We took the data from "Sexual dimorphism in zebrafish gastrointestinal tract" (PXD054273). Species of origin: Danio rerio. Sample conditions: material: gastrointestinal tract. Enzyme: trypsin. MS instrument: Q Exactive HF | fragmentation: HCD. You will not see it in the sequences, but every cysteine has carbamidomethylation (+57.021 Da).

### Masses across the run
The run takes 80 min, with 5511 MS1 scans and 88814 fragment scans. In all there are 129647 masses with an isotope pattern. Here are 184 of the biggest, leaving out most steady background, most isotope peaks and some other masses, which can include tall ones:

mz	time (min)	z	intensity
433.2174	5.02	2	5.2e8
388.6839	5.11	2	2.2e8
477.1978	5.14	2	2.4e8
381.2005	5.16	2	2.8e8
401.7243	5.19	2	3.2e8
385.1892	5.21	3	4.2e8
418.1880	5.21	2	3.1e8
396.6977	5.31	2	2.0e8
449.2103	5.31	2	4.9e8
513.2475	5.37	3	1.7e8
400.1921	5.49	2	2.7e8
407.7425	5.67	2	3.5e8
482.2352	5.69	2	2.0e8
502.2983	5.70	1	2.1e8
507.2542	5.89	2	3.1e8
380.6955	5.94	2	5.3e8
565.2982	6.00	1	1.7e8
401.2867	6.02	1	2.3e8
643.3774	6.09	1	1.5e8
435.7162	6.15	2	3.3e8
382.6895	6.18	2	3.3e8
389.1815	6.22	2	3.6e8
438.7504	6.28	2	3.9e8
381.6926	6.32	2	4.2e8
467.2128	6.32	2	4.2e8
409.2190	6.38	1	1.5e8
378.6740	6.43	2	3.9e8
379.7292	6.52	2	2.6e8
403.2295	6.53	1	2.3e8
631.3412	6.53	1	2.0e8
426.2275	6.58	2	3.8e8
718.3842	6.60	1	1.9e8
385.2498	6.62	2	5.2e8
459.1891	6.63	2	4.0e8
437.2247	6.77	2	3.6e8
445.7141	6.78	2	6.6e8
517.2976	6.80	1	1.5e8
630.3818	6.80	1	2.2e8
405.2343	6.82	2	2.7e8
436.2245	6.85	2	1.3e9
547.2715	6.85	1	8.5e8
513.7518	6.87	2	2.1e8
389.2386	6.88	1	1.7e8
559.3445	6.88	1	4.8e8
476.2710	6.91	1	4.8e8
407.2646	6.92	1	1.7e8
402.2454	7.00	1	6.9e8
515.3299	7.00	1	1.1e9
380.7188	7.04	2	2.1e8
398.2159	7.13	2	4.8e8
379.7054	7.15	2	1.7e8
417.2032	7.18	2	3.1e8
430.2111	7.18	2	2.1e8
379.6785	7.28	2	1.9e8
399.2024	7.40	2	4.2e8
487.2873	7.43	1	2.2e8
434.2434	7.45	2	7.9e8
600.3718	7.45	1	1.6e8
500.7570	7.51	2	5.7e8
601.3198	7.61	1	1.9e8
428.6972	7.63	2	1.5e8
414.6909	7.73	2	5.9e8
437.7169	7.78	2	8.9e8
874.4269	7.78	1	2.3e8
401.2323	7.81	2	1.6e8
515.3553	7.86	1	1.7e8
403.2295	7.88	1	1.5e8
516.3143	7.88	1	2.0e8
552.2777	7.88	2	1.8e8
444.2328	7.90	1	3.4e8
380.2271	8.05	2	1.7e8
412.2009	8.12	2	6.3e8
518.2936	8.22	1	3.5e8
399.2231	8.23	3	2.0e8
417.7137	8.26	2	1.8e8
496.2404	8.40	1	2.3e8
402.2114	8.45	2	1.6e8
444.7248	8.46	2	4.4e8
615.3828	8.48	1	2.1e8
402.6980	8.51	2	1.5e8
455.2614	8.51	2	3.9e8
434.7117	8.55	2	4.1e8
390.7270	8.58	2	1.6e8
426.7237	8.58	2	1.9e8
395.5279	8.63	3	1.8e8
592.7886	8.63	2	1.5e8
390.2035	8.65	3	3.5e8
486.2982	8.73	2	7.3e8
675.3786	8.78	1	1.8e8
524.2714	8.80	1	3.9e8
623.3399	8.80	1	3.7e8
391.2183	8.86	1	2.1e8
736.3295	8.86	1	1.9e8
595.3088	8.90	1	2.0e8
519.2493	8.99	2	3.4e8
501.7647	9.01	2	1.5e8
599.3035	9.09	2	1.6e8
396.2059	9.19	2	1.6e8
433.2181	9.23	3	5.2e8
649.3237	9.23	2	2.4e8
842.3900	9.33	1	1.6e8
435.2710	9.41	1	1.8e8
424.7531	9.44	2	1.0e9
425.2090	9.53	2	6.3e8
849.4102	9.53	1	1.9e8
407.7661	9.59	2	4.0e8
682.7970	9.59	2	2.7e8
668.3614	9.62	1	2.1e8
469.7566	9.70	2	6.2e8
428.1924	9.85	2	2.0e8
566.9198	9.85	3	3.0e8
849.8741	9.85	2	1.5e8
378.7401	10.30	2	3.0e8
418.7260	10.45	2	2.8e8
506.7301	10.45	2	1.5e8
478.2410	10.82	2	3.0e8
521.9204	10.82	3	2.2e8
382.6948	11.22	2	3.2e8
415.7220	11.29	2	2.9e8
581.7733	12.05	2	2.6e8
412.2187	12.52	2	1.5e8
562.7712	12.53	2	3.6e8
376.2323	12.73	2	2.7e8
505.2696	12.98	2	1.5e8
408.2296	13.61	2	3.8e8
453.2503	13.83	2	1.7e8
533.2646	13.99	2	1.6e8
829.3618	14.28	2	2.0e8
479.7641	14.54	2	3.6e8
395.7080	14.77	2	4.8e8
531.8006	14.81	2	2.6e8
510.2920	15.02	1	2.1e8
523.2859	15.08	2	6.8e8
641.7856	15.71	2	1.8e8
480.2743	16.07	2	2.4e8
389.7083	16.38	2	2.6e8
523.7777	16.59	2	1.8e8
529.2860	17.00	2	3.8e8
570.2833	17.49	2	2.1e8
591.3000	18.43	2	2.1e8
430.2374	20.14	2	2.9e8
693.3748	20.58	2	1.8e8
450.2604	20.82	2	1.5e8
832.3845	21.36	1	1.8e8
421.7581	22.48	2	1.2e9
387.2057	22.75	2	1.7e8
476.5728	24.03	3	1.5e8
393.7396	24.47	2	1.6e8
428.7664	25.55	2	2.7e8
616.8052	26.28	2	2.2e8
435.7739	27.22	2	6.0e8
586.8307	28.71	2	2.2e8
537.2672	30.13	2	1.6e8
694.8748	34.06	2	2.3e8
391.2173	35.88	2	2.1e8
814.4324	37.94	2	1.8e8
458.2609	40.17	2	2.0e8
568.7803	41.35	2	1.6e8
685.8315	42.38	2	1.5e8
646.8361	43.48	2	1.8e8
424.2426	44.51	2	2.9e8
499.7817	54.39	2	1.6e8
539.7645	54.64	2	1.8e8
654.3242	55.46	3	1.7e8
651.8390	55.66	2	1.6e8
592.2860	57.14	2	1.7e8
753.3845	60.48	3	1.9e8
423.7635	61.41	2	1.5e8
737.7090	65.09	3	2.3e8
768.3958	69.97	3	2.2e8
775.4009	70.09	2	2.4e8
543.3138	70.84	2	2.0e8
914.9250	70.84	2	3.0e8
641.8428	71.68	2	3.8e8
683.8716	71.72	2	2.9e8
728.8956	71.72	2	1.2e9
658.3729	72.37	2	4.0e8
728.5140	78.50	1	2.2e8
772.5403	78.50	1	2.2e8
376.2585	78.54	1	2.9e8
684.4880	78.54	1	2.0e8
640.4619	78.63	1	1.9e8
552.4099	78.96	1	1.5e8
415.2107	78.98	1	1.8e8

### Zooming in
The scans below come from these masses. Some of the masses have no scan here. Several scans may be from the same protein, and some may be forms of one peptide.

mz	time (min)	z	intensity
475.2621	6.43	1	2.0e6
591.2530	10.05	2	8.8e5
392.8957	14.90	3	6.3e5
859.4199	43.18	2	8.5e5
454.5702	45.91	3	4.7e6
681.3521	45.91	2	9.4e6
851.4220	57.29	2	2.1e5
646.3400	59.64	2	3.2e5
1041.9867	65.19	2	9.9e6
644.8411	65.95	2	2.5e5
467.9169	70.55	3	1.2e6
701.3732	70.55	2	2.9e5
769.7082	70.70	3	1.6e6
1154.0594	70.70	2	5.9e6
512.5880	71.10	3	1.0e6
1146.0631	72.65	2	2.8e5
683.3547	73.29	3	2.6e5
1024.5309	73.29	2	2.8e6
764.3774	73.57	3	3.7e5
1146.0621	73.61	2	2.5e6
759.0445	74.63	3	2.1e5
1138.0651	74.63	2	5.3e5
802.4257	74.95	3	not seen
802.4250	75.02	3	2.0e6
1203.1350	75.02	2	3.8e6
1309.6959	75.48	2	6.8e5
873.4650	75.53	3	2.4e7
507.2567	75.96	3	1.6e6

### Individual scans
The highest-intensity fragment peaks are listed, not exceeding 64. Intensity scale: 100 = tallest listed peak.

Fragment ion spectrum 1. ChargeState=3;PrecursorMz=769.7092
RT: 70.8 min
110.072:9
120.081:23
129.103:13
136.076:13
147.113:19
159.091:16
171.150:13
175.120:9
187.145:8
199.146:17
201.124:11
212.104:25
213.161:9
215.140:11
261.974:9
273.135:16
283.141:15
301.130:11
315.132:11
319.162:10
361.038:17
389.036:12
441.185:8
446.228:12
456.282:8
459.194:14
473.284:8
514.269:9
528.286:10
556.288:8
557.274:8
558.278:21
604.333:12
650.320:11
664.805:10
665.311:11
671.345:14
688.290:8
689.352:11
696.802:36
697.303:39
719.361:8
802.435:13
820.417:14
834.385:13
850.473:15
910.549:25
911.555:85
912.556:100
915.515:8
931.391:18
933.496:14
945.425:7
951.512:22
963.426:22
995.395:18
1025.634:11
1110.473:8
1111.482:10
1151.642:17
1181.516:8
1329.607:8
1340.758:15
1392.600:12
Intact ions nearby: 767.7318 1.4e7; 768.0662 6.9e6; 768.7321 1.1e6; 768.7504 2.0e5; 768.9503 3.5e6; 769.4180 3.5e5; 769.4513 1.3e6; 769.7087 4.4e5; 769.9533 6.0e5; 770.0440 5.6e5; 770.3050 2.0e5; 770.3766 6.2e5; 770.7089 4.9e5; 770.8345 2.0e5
Best hit: ELSM[Oxidation]LVLLPNAM[Oxidation]EDDGTGLEK (prob. 99%)
From: Serpin B6 (serpinb1l3, Q7T309)
Annotated peaks:
ion	m/z
y1	147.11
y6	604.33
y7	719.36
y8	834.39
y9	963.43
y10	1110.47
y11	1181.52
y13	1392.60
y13(2+)	696.80
b6	689.35
b7	802.44
b8	915.52
y1-H2O	129.10
y9-H2O	945.43
y13-CH4SO(2+)	664.81
y13-NH3(2+)	688.29
b4-H2O	459.19
b6-H2O	671.35
a2	215.14
internal PNA	283.14
internal M[Oxidation]LVL	473.28
y13-CH4SO(2+)+i	665.31
y13(2+)+i	697.30
y10+i	1111.48

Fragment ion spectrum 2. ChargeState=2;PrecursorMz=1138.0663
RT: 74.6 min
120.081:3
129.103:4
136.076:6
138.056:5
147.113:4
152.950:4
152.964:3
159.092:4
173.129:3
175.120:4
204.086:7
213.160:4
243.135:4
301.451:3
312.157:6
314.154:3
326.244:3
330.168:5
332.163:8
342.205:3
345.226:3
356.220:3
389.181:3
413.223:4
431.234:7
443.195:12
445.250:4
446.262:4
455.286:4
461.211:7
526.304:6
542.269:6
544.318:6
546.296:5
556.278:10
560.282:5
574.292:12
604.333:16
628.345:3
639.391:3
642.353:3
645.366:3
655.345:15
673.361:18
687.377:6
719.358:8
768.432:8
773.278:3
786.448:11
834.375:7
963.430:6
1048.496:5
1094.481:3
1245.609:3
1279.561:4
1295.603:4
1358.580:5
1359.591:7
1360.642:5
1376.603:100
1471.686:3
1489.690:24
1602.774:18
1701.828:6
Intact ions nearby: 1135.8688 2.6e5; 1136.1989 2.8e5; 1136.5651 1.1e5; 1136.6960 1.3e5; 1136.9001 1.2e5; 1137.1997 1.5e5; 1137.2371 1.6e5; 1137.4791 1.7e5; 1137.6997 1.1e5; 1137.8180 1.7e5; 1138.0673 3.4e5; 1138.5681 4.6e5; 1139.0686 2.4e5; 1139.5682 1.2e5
Against scan 1, this peptide measures about 31.99 Da lighter. Recurring here: that scan's y1, y6, y7 and y9.
Best hit: ELSMLVLLPNAMEDDGTGLEK (prob. 99%)
From: Serpin B6 (serpinb1l3, Q7T309)
Annotated peaks:
ion	m/z
y1	147.11
y4	446.26
y6	604.33
y7	719.36
y9	963.43
y10	1094.48
y12	1279.56
y13	1376.60
y14	1489.69
y15	1602.77
y16	1701.83
b2	243.14
b3	330.17
b4	461.21
b5	574.29
b6	673.36
b7	786.45
y1-H2O	129.10
y13-H2O	1358.58
y13-NH3	1359.59
y14-H2O	1471.69
b3-H2O	312.16
b4-H2O	443.20
b5-H2O	556.28
b6-H2O	655.35
b7-H2O	768.43
a5	546.30
a6	645.37
internal LV	213.16
internal LSM-H2O	314.15
internal LVL	326.24
internal LSM	332.16
internal SMLV	431.23
internal LSML	445.25

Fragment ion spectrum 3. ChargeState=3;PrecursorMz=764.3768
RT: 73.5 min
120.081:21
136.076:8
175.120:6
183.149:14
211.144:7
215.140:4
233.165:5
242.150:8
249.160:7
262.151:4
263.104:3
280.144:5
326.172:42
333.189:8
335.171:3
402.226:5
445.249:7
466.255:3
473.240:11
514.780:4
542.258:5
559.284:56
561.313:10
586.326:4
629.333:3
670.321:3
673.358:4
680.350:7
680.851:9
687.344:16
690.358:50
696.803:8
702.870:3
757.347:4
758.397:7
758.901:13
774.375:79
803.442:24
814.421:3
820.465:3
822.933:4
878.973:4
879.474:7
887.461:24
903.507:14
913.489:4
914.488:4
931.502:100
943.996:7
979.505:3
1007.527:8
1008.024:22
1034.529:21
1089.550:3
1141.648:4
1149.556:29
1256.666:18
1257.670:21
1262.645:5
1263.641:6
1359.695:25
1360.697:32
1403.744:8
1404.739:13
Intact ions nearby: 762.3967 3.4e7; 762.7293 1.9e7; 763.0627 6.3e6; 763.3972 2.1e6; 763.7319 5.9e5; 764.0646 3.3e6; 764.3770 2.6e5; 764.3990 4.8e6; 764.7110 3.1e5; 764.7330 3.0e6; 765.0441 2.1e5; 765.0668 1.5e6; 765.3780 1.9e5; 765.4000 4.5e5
Best hit: ELSMLVLLPNAM[Oxidation]EDDGTGLEK (prob. 60%)
From: Serpin B6 (serpinb1l3, Q7T309), if the peptide is right
Annotated peaks:
ion	m/z
y13(2+)	696.80
b6	673.36
y6-H2O	586.33
a2	215.14

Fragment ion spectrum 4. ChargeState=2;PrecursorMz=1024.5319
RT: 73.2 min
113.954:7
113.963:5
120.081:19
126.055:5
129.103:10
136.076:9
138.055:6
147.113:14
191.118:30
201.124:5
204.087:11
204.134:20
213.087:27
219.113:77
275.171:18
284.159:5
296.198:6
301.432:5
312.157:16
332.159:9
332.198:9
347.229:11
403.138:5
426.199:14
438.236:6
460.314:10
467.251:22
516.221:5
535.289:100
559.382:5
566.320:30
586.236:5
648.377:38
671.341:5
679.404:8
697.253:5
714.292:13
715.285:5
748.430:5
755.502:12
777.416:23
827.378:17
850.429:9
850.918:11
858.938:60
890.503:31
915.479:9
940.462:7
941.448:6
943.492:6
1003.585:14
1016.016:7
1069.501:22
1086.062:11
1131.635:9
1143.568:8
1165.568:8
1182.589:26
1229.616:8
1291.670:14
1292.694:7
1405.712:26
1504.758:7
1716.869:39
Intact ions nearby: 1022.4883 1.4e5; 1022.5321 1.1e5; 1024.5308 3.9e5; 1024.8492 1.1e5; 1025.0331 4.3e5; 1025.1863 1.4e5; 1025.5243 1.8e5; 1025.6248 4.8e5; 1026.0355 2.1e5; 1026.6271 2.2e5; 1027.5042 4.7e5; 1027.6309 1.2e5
Best hit: AFIPDVNCQILELPYAGK (prob. 99%)
From: Serpin B6 (serpinb1l3, Q7T309)
Annotated peaks:
ion	m/z
y1	147.11
y2	204.13
y3	275.17
y4	438.24
y5	535.29
y6	648.38
y7	777.42
y8	890.50
y9	1003.59
y10	1131.64
y10(2+)	566.32
y11	1291.67
y12	1405.71
y15	1716.87
y15(2+)	858.94
y16(2+)	915.48
b2	219.11
b3	332.20
y1-H2O	129.10
y15-NH3(2+)	850.43
a2	191.12
parent-NH3(2+)	1016.02
internal PD	213.09
internal PDV	312.16
internal PYA	332.16
internal NCQ	403.14
internal PDVN	426.20
internal PDVNCQ	714.29
imm(F)	120.08
imm(Y)	136.08

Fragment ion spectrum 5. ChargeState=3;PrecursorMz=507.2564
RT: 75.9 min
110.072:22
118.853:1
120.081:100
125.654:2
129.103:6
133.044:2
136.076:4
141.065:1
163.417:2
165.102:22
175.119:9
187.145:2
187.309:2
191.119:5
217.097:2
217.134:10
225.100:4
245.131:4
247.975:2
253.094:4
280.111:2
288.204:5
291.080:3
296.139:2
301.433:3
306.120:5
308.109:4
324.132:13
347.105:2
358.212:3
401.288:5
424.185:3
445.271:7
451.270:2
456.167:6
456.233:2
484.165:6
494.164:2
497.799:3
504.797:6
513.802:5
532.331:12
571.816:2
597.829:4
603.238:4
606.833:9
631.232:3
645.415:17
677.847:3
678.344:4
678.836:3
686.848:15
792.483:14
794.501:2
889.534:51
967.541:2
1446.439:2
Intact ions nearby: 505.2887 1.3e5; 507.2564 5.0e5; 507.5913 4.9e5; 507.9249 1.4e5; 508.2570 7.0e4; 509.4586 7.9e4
Best hit: FCADHPFLMLIR (prob. 99%)
From: Serpin B6 (serpinb1l3, Q7T309)
Annotated peaks:
ion	m/z
y1	175.12
y2	288.20
y3	401.29
y4	532.33
y5	645.42
y6	792.48
y7	889.53
y7(2+)	445.27
y8(2+)	513.80
y10(2+)	606.83
y11(2+)	686.85
b2	308.11
b5	631.23
y10-H2O(2+)	597.83
y11-H2O(2+)	677.85
a2	280.11
a5	603.24
internal PF-CO	217.13
internal DH-CO	225.10
internal PF	245.13
internal DH	253.09
internal ADH	324.13
internal CAD	347.11
internal PFL	358.21
internal CADH	484.17
imm(H)	110.07
imm(F)	120.08
imm(C(cam))	133.04
y11-H2O(2+)+i	678.34

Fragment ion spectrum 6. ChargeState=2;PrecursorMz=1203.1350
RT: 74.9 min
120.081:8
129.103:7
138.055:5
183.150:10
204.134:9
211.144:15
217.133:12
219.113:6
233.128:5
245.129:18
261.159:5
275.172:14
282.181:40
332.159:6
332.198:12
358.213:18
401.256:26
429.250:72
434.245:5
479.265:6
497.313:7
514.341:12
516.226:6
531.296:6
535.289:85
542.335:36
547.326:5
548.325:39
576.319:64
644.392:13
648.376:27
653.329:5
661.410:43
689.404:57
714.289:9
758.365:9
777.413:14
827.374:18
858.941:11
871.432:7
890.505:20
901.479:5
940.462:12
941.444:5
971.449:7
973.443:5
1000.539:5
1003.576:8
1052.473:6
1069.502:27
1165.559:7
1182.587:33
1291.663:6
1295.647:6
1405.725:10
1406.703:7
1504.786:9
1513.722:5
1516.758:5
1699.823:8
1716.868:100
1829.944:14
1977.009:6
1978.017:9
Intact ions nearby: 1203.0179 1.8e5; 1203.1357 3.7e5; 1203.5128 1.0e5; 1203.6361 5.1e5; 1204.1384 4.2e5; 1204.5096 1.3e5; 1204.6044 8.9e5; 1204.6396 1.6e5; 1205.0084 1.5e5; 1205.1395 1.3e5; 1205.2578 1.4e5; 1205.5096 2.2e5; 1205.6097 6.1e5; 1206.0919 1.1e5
Relative to scan 4, the neutral mass is about 357.21 Da heavier. Shared peaks include scan 4's y6, y7, y8, y9, y11, y12, y15 and y15(2+). Moved by the same mass: scan 4's b2 to 576.32 (b5 here), b3 to 689.40 (b6 here).
Best hit: FPLAFIPDVNCQILELPYAGK (prob. 99%)
From: Serpin B6 (serpinb1l3, Q7T309)
Annotated peaks:
ion	m/z
y2	204.13
y3	275.17
y5	535.29
y6	648.38
y7	777.41
y8	890.51
y9	1003.58
y11	1291.66
y12	1405.73
y13	1504.79
y15	1716.87
y15(2+)	858.94
y16	1829.94
y17	1977.01
b2	245.13
b3	358.21
b4	429.25
b5	576.32
b6	689.40
b8	901.48
b9	1000.54
y1-H2O	129.10
y15-NH3	1699.82
a2	217.13
a4	401.26
a5	548.33
a6	661.41
internal PL-CO	183.15
internal PL	211.14
internal AF	219.11
internal FI	261.16
internal PLA	282.18
internal PYA	332.16
internal LAF	332.20
internal NCQI	516.23
internal PLAFI	542.34
internal PDVNCQ	714.29
imm(F)	120.08
y17+i	1978.02

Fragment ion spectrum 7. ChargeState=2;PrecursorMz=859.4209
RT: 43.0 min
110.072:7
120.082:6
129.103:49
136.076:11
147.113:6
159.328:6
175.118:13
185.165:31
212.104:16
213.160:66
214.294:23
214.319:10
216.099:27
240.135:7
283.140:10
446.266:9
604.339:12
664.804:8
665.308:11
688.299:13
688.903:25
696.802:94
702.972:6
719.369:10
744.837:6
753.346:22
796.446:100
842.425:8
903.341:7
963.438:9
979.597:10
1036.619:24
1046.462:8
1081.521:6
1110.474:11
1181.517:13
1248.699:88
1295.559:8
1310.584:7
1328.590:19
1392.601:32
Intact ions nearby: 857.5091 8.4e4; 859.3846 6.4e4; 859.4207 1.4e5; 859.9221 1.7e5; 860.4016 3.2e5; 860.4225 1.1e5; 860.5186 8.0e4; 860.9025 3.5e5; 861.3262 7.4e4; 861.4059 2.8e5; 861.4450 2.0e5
Against scan 1, this peptide measures about 589.28 Da lighter. Shared peaks include scan 1's y1, y6, y7, y9, y10, y11, y13 and y13(2+). Moved by the same mass: scan 1's b7 to 213.16 (b2 here).
Best hit: VLLPNAM[Oxidation]EDDGTGLEK (prob. 99%)
From: Serpin B6 (serpinb1l3, Q7T309)
Annotated peaks:
ion	m/z
y1	147.11
y4	446.27
y6	604.34
y7	719.37
y9	963.44
y10	1110.47
y11	1181.52
y12	1295.56
y13	1392.60
y13(2+)	696.80
y14(2+)	753.35
b2	213.16
y1-H2O	129.10
y13-NH3(2+)	688.30
y14-NH3(2+)	744.84
a2	185.17
internal PN	212.10
internal GTG	216.10

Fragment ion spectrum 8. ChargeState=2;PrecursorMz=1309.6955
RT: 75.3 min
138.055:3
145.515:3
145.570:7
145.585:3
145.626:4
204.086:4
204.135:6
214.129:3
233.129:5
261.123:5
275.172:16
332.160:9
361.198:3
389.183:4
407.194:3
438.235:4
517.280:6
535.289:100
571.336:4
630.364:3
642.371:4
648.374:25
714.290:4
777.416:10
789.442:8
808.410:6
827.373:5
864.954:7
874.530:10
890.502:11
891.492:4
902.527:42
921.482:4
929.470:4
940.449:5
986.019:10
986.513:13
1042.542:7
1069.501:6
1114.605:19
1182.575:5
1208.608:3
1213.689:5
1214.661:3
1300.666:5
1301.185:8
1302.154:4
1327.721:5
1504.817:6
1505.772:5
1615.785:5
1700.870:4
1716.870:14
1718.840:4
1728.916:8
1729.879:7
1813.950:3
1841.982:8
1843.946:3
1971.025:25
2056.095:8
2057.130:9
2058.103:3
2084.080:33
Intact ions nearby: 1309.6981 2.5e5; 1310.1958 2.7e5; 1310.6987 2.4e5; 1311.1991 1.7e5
Compared with scan 6, this peptide measures about 213.12 Da heavier. Recurring here: that scan's y2, y3, y5, y6, y7, y8 and y15. Moved by the same mass: scan 6's b3 to 571.34 (b5 here), b4 to 642.37 (b6 here), b5 to 789.44 (b7 here), b6 to 902.53 (b8 here), b8 to 1114.61 (b10 here).
Best hit: GRFPLAFIPDVNCQILELPYAGK (prob. 99%)
From: Serpin B6 (serpinb1l3, Q7T309)
Annotated peaks:
ion	m/z
y2	204.14
y3	275.17
y4	438.24
y5	535.29
y6	648.37
y7	777.42
y8	890.50
y15	1716.87
b2	214.13
b3	361.20
b5	571.34
b6	642.37
b7	789.44
b8	902.53
b10	1114.61
b11	1213.69
b12	1327.72
b14(2+)	808.41
b15(2+)	864.95
b16	1841.98
b16(2+)	921.48
b17	1971.03
b17(2+)	986.02
b18	2084.08
b18(2+)	1042.54
a8	874.53
parent-NH3(2+)	1301.19
internal PY-CO	233.13
internal PY	261.12
internal PYA	332.16
internal PYAG	389.18
internal PDVNCQ	714.29
b17(2+)+i	986.51

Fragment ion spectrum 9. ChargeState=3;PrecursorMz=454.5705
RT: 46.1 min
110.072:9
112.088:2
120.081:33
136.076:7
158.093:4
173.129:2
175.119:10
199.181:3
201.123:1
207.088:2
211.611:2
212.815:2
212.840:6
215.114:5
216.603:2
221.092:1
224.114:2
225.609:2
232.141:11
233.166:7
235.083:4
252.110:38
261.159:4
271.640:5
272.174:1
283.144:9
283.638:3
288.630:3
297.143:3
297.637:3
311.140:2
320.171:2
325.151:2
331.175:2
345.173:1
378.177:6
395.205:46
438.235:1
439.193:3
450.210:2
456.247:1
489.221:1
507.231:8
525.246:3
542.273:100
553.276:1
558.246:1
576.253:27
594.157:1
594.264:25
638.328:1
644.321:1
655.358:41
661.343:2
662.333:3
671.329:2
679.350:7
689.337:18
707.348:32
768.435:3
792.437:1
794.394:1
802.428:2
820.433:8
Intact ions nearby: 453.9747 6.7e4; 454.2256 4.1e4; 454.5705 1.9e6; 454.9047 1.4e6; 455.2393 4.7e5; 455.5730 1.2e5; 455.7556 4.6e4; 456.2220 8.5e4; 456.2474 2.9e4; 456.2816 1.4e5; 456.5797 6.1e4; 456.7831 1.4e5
Best hit: HNPTGSLLFYGR (prob. 99%)
From: Serpin B6 (serpinb1l3, Q7T309)
Annotated peaks:
ion	m/z
y1	175.12
y2	232.14
y3	395.21
y4	542.27
y4(2+)	271.64
y5	655.36
y6	768.44
b2	252.11
b4	450.21
b4(2+)	225.61
b5	507.23
b6	594.26
b6(2+)	297.64
b7	707.35
b8	820.43
y1-NH3	158.09
y2-NH3	215.11
y3-NH3	378.18
y4-NH3	525.25
y5-NH3	638.33
b2-NH3	235.08
b4-H2O(2+)	216.60
b5-H2O	489.22
b6-H2O	576.25
b6-H2O(2+)	288.63
b7-H2O	689.34
b7-H2O(2+)	345.17
b8-H2O	802.43
a2	224.11
a7	679.35
a8	792.44
internal SL-CO	173.13
internal SL	201.12
internal YG	221.09
internal LF-CO	233.17
internal LF	261.16
internal FY-CO	283.14
internal FY	311.14
internal PTGSL	456.25
imm(H)	110.07
imm(R-NH3)	112.09
imm(F)	120.08
imm(Y)	136.08

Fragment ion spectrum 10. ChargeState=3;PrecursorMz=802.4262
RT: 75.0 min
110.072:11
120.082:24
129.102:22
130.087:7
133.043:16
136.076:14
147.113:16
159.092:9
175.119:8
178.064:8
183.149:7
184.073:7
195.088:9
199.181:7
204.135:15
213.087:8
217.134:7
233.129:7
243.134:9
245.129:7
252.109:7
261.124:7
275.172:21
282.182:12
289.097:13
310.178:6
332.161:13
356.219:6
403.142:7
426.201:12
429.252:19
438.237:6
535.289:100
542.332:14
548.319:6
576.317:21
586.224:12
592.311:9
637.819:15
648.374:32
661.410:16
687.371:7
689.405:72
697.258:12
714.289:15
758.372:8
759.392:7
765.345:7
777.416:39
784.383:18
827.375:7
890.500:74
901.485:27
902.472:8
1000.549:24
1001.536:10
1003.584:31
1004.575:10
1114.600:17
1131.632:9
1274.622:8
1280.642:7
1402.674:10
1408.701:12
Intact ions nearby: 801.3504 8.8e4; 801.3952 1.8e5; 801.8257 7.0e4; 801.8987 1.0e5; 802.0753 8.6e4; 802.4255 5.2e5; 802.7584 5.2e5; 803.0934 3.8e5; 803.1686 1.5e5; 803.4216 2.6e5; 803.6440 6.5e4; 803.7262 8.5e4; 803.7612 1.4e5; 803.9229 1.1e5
Same neutral mass as scan 6, in a different charge state and at about the same time. The peaks in common include scan 6's b9, y2, y3, y5, y6, y7, y8 and y9.
Best hit: FPLAFIPDVNCQILELPYAGK (prob. 98%)
From: Serpin B6 (serpinb1l3, Q7T309)
Annotated peaks:
ion	m/z
y1	147.11
y2	204.14
y3	275.17
y4	438.24
y5	535.29
y6	648.37
y7	777.42
y8	890.50
y9	1003.58
y10	1131.63
b2	245.13
b4	429.25
b5	576.32
b6	689.41
b8	901.49
b9	1000.55
b10	1114.60
b11	1274.62
b12	1402.67
y1-H2O	129.10
y1-NH3	130.09
y11-NH3(2+)	637.82
a2	217.13
a6	661.41
internal PD	213.09
internal PY-CO	233.13
internal LE	243.13
internal PY	261.12
internal PLA	282.18
internal CQ	289.10
internal PYA	332.16
internal ILE	356.22
internal NCQ	403.14
internal PDVN	426.20
internal PLAFI	542.33
internal PDVNCQ	714.29
imm(F)	120.08
imm(C(cam))	133.04
imm(Y)	136.08

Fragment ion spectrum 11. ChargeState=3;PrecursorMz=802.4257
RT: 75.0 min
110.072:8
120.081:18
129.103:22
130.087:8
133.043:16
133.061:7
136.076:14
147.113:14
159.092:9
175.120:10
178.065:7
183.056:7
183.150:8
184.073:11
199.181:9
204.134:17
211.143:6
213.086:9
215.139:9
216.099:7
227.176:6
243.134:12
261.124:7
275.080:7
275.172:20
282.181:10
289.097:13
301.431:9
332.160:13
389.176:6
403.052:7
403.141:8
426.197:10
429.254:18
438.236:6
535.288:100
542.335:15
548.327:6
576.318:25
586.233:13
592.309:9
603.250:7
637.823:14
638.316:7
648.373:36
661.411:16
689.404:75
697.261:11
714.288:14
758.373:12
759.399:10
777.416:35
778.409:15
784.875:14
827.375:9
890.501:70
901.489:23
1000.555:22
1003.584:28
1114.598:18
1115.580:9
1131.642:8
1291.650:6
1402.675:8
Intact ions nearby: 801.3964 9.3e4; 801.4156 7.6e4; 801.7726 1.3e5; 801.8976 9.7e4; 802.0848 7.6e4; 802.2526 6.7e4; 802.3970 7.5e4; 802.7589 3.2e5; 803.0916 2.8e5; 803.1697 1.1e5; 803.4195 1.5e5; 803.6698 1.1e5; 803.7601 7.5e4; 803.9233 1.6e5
The same neutral mass as scan 6, in a different charge state and at about the same time. Recurring here: that scan's b9, y2, y3, y5, y6, y7, y8 and y9.
Best hit: FPLAFIPDVNCQILELPYAGK (prob. 99%)
From: Serpin B6 (serpinb1l3, Q7T309)
Annotated peaks:
ion	m/z
y1	147.11
y2	204.13
y3	275.17
y4	438.24
y5	535.29
y6	648.37
y7	777.42
y8	890.50
y9	1003.58
y10	1131.64
b4	429.25
b5	576.32
b6	689.40
b8	901.49
b9	1000.56
b10	1114.60
b12	1402.68
y1-H2O	129.10
y1-NH3	130.09
y7-H2O	759.40
y11-NH3(2+)	637.82
a5	548.33
a6	661.41
internal PL-CO	183.15
internal IL-CO	199.18
internal PL	211.14
internal PD	213.09
internal LE-CO	215.14
internal IL	227.18
internal LE	243.13
internal PY	261.12
internal NC	275.08
internal PLA	282.18
internal CQ	289.10
internal PYA	332.16
internal NCQ	403.14
internal PDVN	426.20
internal PLAFI	542.34
internal PDVNC	586.23
internal PDVNCQ	714.29
imm(F)	120.08
imm(C(cam))	133.04
imm(Y)	136.08

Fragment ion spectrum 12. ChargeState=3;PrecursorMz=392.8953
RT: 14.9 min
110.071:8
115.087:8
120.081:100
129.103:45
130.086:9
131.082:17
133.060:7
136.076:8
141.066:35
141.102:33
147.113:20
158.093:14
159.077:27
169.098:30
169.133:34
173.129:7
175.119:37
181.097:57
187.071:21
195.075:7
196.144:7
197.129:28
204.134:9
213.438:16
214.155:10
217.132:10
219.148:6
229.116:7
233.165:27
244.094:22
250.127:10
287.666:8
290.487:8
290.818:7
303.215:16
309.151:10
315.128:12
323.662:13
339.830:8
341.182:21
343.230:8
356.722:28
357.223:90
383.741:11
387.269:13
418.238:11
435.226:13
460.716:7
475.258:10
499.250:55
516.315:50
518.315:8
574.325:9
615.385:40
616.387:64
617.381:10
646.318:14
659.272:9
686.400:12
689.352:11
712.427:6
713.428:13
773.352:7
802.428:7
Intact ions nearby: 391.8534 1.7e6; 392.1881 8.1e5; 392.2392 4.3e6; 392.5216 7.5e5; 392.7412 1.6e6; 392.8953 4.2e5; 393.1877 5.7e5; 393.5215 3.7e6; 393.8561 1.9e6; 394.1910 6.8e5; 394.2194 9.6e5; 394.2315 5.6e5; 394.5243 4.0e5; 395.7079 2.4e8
Best hit: KVFLDGVDKR (prob. 99%)
From: ADP/ATP translocase (slc25a5, Q8JHI0)
Annotated peaks:
ion	m/z
y1	175.12
y2	303.22
y3	418.24
y5	574.33
y5(2+)	287.67
y6	689.35
y7	802.43
y8(2+)	475.26
y1-NH3	158.09
b3-H2O	357.22
imm(F)	120.08

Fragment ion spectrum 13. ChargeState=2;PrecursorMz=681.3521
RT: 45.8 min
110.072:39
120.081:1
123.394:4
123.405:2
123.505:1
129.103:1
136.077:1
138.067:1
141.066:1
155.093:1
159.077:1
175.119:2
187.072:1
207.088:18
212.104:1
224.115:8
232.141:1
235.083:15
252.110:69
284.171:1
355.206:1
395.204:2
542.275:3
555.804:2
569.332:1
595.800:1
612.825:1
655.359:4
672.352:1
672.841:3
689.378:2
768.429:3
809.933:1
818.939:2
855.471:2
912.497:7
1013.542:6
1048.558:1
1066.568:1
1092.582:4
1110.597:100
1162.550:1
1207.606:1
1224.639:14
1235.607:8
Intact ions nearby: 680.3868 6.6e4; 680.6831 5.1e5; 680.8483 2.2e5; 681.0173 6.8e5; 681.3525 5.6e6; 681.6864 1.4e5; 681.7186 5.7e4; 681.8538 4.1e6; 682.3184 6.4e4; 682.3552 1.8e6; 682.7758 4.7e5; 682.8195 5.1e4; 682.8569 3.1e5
Same neutral mass as scan 9, in a different charge state and at about the same time. Recurring here: scan 9's b2, y1, y2, y3, y4 and y5.
Best hit: HNPTGSLLFYGR (prob. 99%)
From: Serpin B6 (serpinb1l3, Q7T309)
Annotated peaks:
ion	m/z
y1	175.12
y2	232.14
y3	395.20
y4	542.28
y5	655.36
y7	855.47
y8	912.50
y9	1013.54
y10	1110.60
y10(2+)	555.80
y11	1224.64
y11(2+)	612.83
b2	252.11
y10-H2O	1092.58
y11-NH3	1207.61
b2-NH3	235.08
a2	224.12
parent-H2O(2+)	672.35
parent-NH3(2+)	672.84
internal TG-H2O	141.07
internal TG	159.08
internal NP	212.10
internal PTGSLL	569.33
imm(H)	110.07
imm(F)	120.08
imm(Y)	136.08

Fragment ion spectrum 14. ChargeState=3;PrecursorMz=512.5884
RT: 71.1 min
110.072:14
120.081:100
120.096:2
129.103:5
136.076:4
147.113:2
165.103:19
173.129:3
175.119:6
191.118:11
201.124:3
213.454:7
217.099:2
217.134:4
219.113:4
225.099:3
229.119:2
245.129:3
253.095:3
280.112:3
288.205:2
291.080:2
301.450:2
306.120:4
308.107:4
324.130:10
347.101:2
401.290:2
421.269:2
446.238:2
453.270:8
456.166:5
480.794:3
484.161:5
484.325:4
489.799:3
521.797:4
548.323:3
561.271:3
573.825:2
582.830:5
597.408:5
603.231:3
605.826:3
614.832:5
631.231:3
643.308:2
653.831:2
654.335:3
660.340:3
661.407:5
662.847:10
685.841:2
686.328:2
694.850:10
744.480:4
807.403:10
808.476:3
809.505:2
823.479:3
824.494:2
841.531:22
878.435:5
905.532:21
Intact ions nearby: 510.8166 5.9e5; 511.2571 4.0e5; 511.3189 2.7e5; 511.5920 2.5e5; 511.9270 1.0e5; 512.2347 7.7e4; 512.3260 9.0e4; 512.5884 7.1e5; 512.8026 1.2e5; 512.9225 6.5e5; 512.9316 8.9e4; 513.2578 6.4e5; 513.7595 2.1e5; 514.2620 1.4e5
Compared with scan 5, this peptide measures about 16.00 Da heavier. Recurring here: that scan's b2, b5, y1, y2 and y3. Shifted by that mass, divided by the ion's charge: scan 5's y4 to 548.32, y5 to 661.41, y6 to 808.48, y7 to 905.53, y7(2+) to 453.27.
Best hit: FCADHPFLM[Oxidation]LIR (prob. 99%)
From: Serpin B6 (serpinb1l3, Q7T309)
Annotated peaks:
ion	m/z
y1	175.12
y2	288.21
y3	401.29
y4	548.32
y5	661.41
y6	808.48
y7	905.53
y7(2+)	453.27
y8(2+)	521.80
y10(2+)	614.83
y11(2+)	694.85
b2	308.11
b5	631.23
y4-CH4SO	484.33
y5-CH4SO	597.41
y6-CH4SO	744.48
y7-CH4SO	841.53
y7-CH4SO(2+)	421.27
y8-CH4SO(2+)	489.80
y10-CH4SO(2+)	582.83
y10-H2O(2+)	605.83
y11-CH4SO(2+)	662.85
y11-H2O(2+)	685.84
y11-NH3(2+)	686.33
a2	280.11
internal PF-CO	217.13
internal DH-CO	225.10
internal PF	245.13
internal DH	253.10
internal ADH	324.13
internal CAD	347.10
internal CADH	484.16
imm(H)	110.07
imm(F)	120.08

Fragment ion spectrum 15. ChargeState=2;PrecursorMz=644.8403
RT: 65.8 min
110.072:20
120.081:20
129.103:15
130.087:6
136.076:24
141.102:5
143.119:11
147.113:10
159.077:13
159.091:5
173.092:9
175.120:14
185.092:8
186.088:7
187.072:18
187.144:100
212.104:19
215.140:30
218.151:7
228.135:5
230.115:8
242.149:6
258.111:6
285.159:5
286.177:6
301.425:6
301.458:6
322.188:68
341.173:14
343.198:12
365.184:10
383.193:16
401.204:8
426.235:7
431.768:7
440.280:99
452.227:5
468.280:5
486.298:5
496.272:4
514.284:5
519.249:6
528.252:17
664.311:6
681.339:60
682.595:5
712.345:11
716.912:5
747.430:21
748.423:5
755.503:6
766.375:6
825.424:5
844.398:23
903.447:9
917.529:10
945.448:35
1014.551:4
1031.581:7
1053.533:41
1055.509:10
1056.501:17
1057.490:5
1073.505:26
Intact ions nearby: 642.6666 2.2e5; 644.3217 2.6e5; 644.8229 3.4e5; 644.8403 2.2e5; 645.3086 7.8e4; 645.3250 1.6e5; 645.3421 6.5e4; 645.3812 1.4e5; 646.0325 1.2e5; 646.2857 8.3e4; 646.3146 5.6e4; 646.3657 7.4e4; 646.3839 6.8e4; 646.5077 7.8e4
Best hit: DAANGITSLLDAK (prob. 99%)
From: Choline transporter-like protein 5-B (slc44a5b, B0S5A7)
Annotated peaks:
ion	m/z
y1	147.11
y2	218.15
y7	747.43
y9	917.53
y10	1031.58
b2	187.07
b3	258.11
y1-H2O	129.10
y1-NH3	130.09
y10-NH3	1014.55
b9-H2O	825.42
b11-H2O	1053.53
a2	159.08
a3	230.12

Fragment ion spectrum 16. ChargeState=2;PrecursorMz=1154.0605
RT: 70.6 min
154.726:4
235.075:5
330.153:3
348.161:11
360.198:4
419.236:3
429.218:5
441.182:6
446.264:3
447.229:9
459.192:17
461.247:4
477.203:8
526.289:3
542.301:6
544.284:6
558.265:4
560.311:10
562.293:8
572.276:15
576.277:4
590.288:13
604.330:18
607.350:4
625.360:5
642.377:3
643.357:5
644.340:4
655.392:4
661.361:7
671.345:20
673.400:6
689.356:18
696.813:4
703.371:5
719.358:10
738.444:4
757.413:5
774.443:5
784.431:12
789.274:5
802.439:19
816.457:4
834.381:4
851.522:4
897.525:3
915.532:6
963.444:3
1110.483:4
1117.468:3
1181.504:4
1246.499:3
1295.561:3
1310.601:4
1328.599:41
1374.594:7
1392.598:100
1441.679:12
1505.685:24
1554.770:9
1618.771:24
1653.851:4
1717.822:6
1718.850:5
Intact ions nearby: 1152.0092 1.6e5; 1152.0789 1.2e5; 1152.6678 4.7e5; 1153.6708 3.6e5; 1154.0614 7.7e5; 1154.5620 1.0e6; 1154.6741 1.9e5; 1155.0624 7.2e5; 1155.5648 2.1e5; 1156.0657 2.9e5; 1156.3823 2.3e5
Same neutral mass as scan 1, in a different charge state and at about the same time. Recurring here: that scan's y6, y7, y8, y9, y10, y11, y13 and y13(2+).
Best hit: ELSM[Oxidation]LVLLPNAM[Oxidation]EDDGTGLEK (prob. 99%)
From: Serpin B6 (serpinb1l3, Q7T309)
Annotated peaks:
ion	m/z
y4	446.26
y6	604.33
y7	719.36
y8	834.38
y9	963.44
y10	1110.48
y11	1181.50
y12	1295.56
y13	1392.60
y13(2+)	696.81
y14	1505.69
y15	1618.77
y16	1717.82
b4	477.20
b5	590.29
b6	689.36
b7	802.44
b8	915.53
y13-CH4SO	1328.60
y13-H2O	1374.59
y14-CH4SO	1441.68
y15-CH4SO	1554.77
b4-H2O	459.19
b5-CH4SO	526.29
b5-H2O	572.28
b6-CH4SO	625.36
b6-H2O	671.35
b7-CH4SO	738.44
b7-H2O	784.43
b8-CH4SO	851.52
b8-H2O	897.53
a5	562.29
a6	661.36
a7	774.44
internal SM[Oxidation]	235.08
internal LSM[Oxidation]	348.16
internal M[Oxidation]LV	360.20
internal SM[Oxidation]LV	447.23
internal LSM[Oxidation]L	461.25

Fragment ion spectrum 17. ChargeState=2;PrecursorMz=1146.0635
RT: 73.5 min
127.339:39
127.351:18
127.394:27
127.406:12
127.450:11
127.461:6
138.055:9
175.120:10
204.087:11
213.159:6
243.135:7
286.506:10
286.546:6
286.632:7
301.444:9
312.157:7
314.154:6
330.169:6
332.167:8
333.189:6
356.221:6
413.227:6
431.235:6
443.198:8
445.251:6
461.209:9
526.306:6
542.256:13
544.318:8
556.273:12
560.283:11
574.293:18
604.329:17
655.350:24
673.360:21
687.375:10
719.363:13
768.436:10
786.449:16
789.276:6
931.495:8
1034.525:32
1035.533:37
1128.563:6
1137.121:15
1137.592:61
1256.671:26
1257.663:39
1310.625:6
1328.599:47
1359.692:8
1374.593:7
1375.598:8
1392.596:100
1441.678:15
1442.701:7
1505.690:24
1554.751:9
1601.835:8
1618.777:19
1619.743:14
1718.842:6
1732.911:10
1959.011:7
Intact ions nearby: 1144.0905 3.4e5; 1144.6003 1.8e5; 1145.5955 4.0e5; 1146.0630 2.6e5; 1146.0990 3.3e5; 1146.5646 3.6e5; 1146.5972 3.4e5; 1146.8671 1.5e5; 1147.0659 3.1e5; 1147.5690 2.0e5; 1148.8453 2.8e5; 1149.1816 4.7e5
Compared with scan 1, the neutral mass is about 15.99 Da lighter. The peaks in common include that scan's y6, y7 and y13. Shifted by that mass: scan 1's b6 to 673.36, b7 to 786.45.
Best hit: ELSMLVLLPNAM[Oxidation]EDDGTGLEK (prob. 90%)
From: Serpin B6 (serpinb1l3, Q7T309)
Annotated peaks:
ion	m/z
y6	604.33
y7	719.36
y13	1392.60
y14	1505.69
y15	1618.78
b2	243.14
b3	330.17
b4	461.21
b5	574.29
b6	673.36
b7	786.45
y13-CH4SO	1328.60
y13-H2O	1374.59
b3-H2O	312.16
b4-H2O	443.20
b6-H2O	655.35
b7-H2O	768.44
b14-H2O	1554.75
internal LSM-H2O	314.15
internal LSM	332.17
internal SMLV	431.24
internal LSML	445.25
y13-H2O+i	1375.60

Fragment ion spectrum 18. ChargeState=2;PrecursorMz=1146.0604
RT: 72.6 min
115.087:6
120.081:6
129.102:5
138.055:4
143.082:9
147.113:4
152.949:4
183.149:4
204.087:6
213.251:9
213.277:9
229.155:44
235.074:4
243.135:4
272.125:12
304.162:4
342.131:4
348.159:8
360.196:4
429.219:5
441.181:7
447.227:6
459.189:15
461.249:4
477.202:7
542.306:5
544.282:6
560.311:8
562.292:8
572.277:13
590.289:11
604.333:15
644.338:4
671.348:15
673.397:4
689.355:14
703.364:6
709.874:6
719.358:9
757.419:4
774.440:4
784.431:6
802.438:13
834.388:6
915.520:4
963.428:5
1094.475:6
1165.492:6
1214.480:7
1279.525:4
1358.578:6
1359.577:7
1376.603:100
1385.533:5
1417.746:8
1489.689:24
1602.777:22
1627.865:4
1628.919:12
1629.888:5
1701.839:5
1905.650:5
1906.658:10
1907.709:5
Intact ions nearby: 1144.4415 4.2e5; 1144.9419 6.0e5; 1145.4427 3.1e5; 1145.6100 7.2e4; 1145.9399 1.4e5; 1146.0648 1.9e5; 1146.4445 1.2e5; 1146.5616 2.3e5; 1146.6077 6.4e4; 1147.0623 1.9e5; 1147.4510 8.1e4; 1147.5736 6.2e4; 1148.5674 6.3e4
Same precursor as scan 17. A modification may sit on another residue here, which would move the fragments between the two sites. Recurring here: scan 17's b2, y6 and y7.
Best hit: ELSM[Oxidation]LVLLPNAMEDDGTGLEK (prob. 99%)
From: Serpin B6 (serpinb1l3, Q7T309)
Annotated peaks:
ion	m/z
y1	147.11
y6	604.33
y7	719.36
y8	834.39
y9	963.43
y10	1094.48
y11	1165.49
y13	1376.60
y14	1489.69
y15	1602.78
y16	1701.84
b2	243.14
b4	477.20
b5	590.29
b6	689.36
b7	802.44
b8	915.52
y1-H2O	129.10
y13-H2O	1358.58
y13-NH3	1359.58
b4-H2O	459.19
b5-H2O	572.28
b6-H2O	671.35
b7-H2O	784.43
a5	562.29
a7	774.44
internal SM[Oxidation]	235.07
internal LSM[Oxidation]	348.16
internal M[Oxidation]LV	360.20
internal SM[Oxidation]LV	447.23

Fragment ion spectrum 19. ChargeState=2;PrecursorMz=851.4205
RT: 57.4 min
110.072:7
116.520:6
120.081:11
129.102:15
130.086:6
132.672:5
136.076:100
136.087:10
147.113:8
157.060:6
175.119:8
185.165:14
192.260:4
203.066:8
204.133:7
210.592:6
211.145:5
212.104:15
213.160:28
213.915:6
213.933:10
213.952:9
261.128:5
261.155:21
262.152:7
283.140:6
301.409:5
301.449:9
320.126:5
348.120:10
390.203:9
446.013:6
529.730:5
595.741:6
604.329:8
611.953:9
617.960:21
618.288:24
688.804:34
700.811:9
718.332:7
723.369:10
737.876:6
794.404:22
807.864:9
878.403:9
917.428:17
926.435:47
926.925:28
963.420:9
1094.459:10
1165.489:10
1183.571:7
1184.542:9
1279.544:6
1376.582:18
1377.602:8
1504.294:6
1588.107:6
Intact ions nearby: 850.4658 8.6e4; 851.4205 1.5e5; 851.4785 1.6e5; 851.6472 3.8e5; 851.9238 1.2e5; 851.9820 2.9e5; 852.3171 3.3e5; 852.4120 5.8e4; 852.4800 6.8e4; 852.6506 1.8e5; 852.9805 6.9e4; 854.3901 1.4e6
Relative to scan 7, this peptide measures about 16.00 Da lighter. The peaks in common include that scan's b2, y1, y6 and y9. Moved by the same mass, divided by the ion's charge: scan 7's y10 to 1094.46, y12 to 1279.54, y13 to 1376.58, y13(2+) to 688.80.
Best hit: VLLPNAMEDDGTGLEK (prob. 99%)
From: Serpin B6 (serpinb1l3, Q7T309)
Annotated peaks:
ion	m/z
y1	147.11
y6	604.33
y9	963.42
y10	1094.46
y11	1165.49
y12	1279.54
y13	1376.58
y13(2+)	688.80
b2	213.16
y1-H2O	129.10
y1-NH3	130.09
a2	185.17
internal PNA	283.14

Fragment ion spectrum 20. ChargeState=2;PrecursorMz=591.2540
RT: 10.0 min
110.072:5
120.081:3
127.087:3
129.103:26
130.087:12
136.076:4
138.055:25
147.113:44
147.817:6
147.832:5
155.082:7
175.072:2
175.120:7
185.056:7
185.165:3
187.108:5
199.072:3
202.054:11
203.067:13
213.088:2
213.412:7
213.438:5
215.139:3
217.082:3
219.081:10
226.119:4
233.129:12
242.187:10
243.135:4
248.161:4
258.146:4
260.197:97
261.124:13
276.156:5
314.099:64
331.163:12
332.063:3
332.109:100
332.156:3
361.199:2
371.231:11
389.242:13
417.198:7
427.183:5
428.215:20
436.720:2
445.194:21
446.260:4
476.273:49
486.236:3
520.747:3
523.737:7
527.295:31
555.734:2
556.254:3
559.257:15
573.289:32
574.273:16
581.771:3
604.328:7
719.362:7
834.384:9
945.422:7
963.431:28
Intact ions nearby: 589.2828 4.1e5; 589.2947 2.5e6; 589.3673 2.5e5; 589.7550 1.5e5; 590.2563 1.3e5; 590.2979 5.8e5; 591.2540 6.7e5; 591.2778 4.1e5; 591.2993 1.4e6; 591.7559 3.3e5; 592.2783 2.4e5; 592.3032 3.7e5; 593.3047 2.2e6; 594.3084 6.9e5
Compared with scan 7, this peptide measures about 536.33 Da lighter. Shared peaks include that scan's y1, y4, y6, y7 and y9.
Best hit: AM[Oxidation]EDDGTGLEK (prob. 99%)
From: Serpin B6 (serpinb1l3, Q7T309)
Annotated peaks:
ion	m/z
y1	147.11
y2	276.16
y3	389.24
y4	446.26
y6	604.33
y7	719.36
y8	834.38
y9	963.43
y10(2+)	555.73
b2	219.08
y1-H2O	129.10
y1-NH3	130.09
y2-H2O	258.15
y3-H2O	371.23
y9-H2O	945.42
y10-CH4SO(2+)	523.74
b2-CH4SO	155.08
parent-CH4SO(2+)	559.26

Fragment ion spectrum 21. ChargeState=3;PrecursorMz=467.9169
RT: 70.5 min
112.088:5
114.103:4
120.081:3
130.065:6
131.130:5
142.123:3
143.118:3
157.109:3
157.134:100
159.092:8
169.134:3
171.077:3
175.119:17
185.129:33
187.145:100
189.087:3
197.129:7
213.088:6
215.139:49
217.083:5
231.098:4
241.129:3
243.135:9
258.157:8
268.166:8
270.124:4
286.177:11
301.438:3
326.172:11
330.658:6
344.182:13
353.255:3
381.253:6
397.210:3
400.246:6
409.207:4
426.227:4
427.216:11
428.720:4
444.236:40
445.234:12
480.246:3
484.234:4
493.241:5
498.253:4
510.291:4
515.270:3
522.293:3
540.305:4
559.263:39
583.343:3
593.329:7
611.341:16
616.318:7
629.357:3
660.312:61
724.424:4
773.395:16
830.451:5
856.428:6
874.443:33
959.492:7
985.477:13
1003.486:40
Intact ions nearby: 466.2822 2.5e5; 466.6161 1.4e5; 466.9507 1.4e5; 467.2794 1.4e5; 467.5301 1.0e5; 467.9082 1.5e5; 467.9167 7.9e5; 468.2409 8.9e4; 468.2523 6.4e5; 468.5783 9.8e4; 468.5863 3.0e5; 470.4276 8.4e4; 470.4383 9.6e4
Best hit: ALTLETLTDWT[Dehydrated]R (prob. 90%)
From: Serpin B6 (serpinb1l3, Q7T309)
Annotated peaks:
ion	m/z
y1	175.12
y2	258.16
y3	444.24
y4	559.26
y5	660.31
y5(2+)	330.66
y6	773.40
y7	874.44
y8	1003.49
b2	185.13
b3	286.18
b6	629.36
y1-H2O	157.11
y2-NH3	241.13
y3-H2O	426.23
y7-H2O	856.43
y7-H2O(2+)	428.72
y8-H2O	985.48
y8-H2O(2+)	493.24
b3-H2O	268.17
b4-H2O	381.25
b5-H2O	510.29
b6-H2O	611.34
b7-H2O	724.42
a2	157.13
internal LT-CO	187.15
internal TD-CO	189.09
internal LT-H2O	197.13
internal ET-H2O	213.09
internal LT	215.14
internal TD	217.08
internal ET	231.10
internal LE	243.14
internal WT[Dehydrated]	270.12
internal TLE-H2O	326.17
internal TLE	344.18
imm(R-NH3)	112.09
imm(W)	159.09

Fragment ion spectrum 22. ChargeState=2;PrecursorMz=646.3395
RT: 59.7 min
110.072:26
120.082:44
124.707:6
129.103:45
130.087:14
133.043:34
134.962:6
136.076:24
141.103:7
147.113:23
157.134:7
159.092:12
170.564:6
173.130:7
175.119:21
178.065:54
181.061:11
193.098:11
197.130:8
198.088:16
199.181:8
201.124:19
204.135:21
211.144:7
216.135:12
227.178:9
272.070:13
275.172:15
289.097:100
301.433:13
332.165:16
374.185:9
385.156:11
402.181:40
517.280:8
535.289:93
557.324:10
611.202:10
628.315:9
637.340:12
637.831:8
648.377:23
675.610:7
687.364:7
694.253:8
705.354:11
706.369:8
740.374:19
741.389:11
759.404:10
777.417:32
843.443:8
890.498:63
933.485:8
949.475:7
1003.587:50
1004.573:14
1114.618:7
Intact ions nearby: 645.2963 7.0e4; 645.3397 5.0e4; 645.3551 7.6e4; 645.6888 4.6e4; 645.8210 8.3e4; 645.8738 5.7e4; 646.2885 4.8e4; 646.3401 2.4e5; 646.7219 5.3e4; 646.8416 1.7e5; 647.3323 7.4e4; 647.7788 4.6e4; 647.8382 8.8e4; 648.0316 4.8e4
Against scan 4, this peptide measures about 756.38 Da lighter. Recurring here: scan 4's y1, y2, y3, y5, y6, y7, y8 and y9.
Best hit: CQILELPYAGK (prob. 99%)
From: Serpin B6 (serpinb1l3, Q7T309)
Annotated peaks:
ion	m/z
y1	147.11
y2	204.14
y3	275.17
y5	535.29
y6	648.38
y7	777.42
y8	890.50
y9	1003.59
b2	289.10
b3	402.18
y1-H2O	129.10
y1-NH3	130.09
y7-H2O	759.40
y10-NH3	1114.62
y10-H2O(2+)	557.32
b2-NH3	272.07
b3-NH3	385.16
b6-NH3	740.37
a1	133.04
a3	374.19
parent-H2O(2+)	637.34
parent-NH3(2+)	637.83
internal IL-CO	199.18
internal LP	211.14
internal IL	227.18
imm(Y)	136.08

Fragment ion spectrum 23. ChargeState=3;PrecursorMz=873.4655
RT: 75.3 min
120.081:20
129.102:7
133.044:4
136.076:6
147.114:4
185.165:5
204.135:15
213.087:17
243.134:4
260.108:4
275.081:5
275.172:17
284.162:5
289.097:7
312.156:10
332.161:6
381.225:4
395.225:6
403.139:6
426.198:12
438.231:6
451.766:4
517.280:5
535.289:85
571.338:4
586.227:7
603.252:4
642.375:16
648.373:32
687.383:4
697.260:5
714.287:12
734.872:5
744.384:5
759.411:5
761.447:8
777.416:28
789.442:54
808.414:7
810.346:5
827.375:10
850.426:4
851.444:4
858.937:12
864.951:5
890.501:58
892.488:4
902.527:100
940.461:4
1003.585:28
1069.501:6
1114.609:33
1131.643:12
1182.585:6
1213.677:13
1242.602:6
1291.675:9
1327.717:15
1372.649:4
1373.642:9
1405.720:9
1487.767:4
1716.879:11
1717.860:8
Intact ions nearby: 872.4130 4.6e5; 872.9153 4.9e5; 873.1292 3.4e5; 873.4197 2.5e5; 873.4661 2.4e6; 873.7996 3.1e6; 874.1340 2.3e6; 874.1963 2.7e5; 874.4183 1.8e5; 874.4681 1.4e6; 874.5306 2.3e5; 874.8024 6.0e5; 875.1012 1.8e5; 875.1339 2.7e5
The same neutral mass as scan 8, at another charge and at about the same time. The peaks in common include that scan's y2, y3, y4, y5, y6, y7, y8 and y15.
Best hit: GRFPLAFIPDVNCQILELPYAGK (prob. 99%)
From: Serpin B6 (serpinb1l3, Q7T309)
Annotated peaks:
ion	m/z
y1	147.11
y2	204.14
y3	275.17
y4	438.23
y5	535.29
y6	648.37
y7	777.42
y8	890.50
y9	1003.59
y10	1131.64
y11	1291.68
y12	1405.72
y15	1716.88
y15(2+)	858.94
b5	571.34
b6	642.38
b7	789.44
b7(2+)	395.23
b8	902.53
b8(2+)	451.77
b10	1114.61
b11	1213.68
b12	1327.72
b13(2+)	744.38
b14(2+)	808.41
b15(2+)	864.95
y1-H2O	129.10
y7-H2O	759.41
y15-NH3(2+)	850.43
a7	761.45
internal PD	213.09
internal LE	243.13
internal NC	275.08
internal CQ	289.10
internal PDV	312.16
internal PYA	332.16
internal NCQ	403.14
internal PDVN	426.20
internal PDVNC	586.23
internal PDVNCQ	714.29
imm(F)	120.08
imm(C(cam))	133.04
imm(Y)	136.08

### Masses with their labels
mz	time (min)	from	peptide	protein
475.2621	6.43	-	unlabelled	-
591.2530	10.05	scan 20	AM[Oxidation]EDDGTGLEK	serpinb1l3
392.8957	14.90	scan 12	KVFLDGVDKR	slc25a5
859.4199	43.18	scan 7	VLLPNAM[Oxidation]EDDGTGLEK	serpinb1l3
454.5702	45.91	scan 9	HNPTGSLLFYGR	serpinb1l3
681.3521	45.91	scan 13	HNPTGSLLFYGR	serpinb1l3
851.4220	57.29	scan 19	VLLPNAMEDDGTGLEK	serpinb1l3
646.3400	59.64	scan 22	CQILELPYAGK	serpinb1l3
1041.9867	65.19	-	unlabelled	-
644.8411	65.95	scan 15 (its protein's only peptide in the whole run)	DAANGITSLLDAK	slc44a5b (rests on one peptide)
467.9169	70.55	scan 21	ALTLETLTDWT[Dehydrated]R	serpinb1l3
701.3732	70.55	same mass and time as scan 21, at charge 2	ALTLETLTDWT[Dehydrated]R	serpinb1l3
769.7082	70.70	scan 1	ELSM[Oxidation]LVLLPNAM[Oxidation]EDDGTGLEK	serpinb1l3
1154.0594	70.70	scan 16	ELSM[Oxidation]LVLLPNAM[Oxidation]EDDGTGLEK	serpinb1l3
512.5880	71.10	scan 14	FCADHPFLM[Oxidation]LIR	serpinb1l3
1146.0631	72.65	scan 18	ELSM[Oxidation]LVLLPNAMEDDGTGLEK	serpinb1l3
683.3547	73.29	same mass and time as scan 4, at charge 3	AFIPDVNCQILELPYAGK	serpinb1l3
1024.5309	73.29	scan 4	AFIPDVNCQILELPYAGK	serpinb1l3
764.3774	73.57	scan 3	ELSMLVLLPNAM[Oxidation]EDDGTGLEK (uncertain)	serpinb1l3, if the peptide is right
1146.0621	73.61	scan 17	ELSMLVLLPNAM[Oxidation]EDDGTGLEK	serpinb1l3
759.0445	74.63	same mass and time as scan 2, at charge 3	ELSMLVLLPNAMEDDGTGLEK	serpinb1l3
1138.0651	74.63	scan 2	ELSMLVLLPNAMEDDGTGLEK	serpinb1l3
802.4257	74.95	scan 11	FPLAFIPDVNCQILELPYAGK	serpinb1l3
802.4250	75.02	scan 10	FPLAFIPDVNCQILELPYAGK	serpinb1l3
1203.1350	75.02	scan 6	FPLAFIPDVNCQILELPYAGK	serpinb1l3
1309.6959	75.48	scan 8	GRFPLAFIPDVNCQILELPYAGK	serpinb1l3
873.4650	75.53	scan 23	GRFPLAFIPDVNCQILELPYAGK	serpinb1l3
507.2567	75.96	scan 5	FCADHPFLMLIR	serpinb1l3

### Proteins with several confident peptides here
- Scans 1, 2, 4, 5, 6, 7, 8, 9, 10, 11, 13, 14, 16, 17, 18, 19, 20, 21, 22 and 23: 10 peptides of Serpin B6 (serpinb1l3, Q7T309). These scans cover residues 203-246, 250-261 and 353-376 of its 380 residues. Scan 3 may belong here too.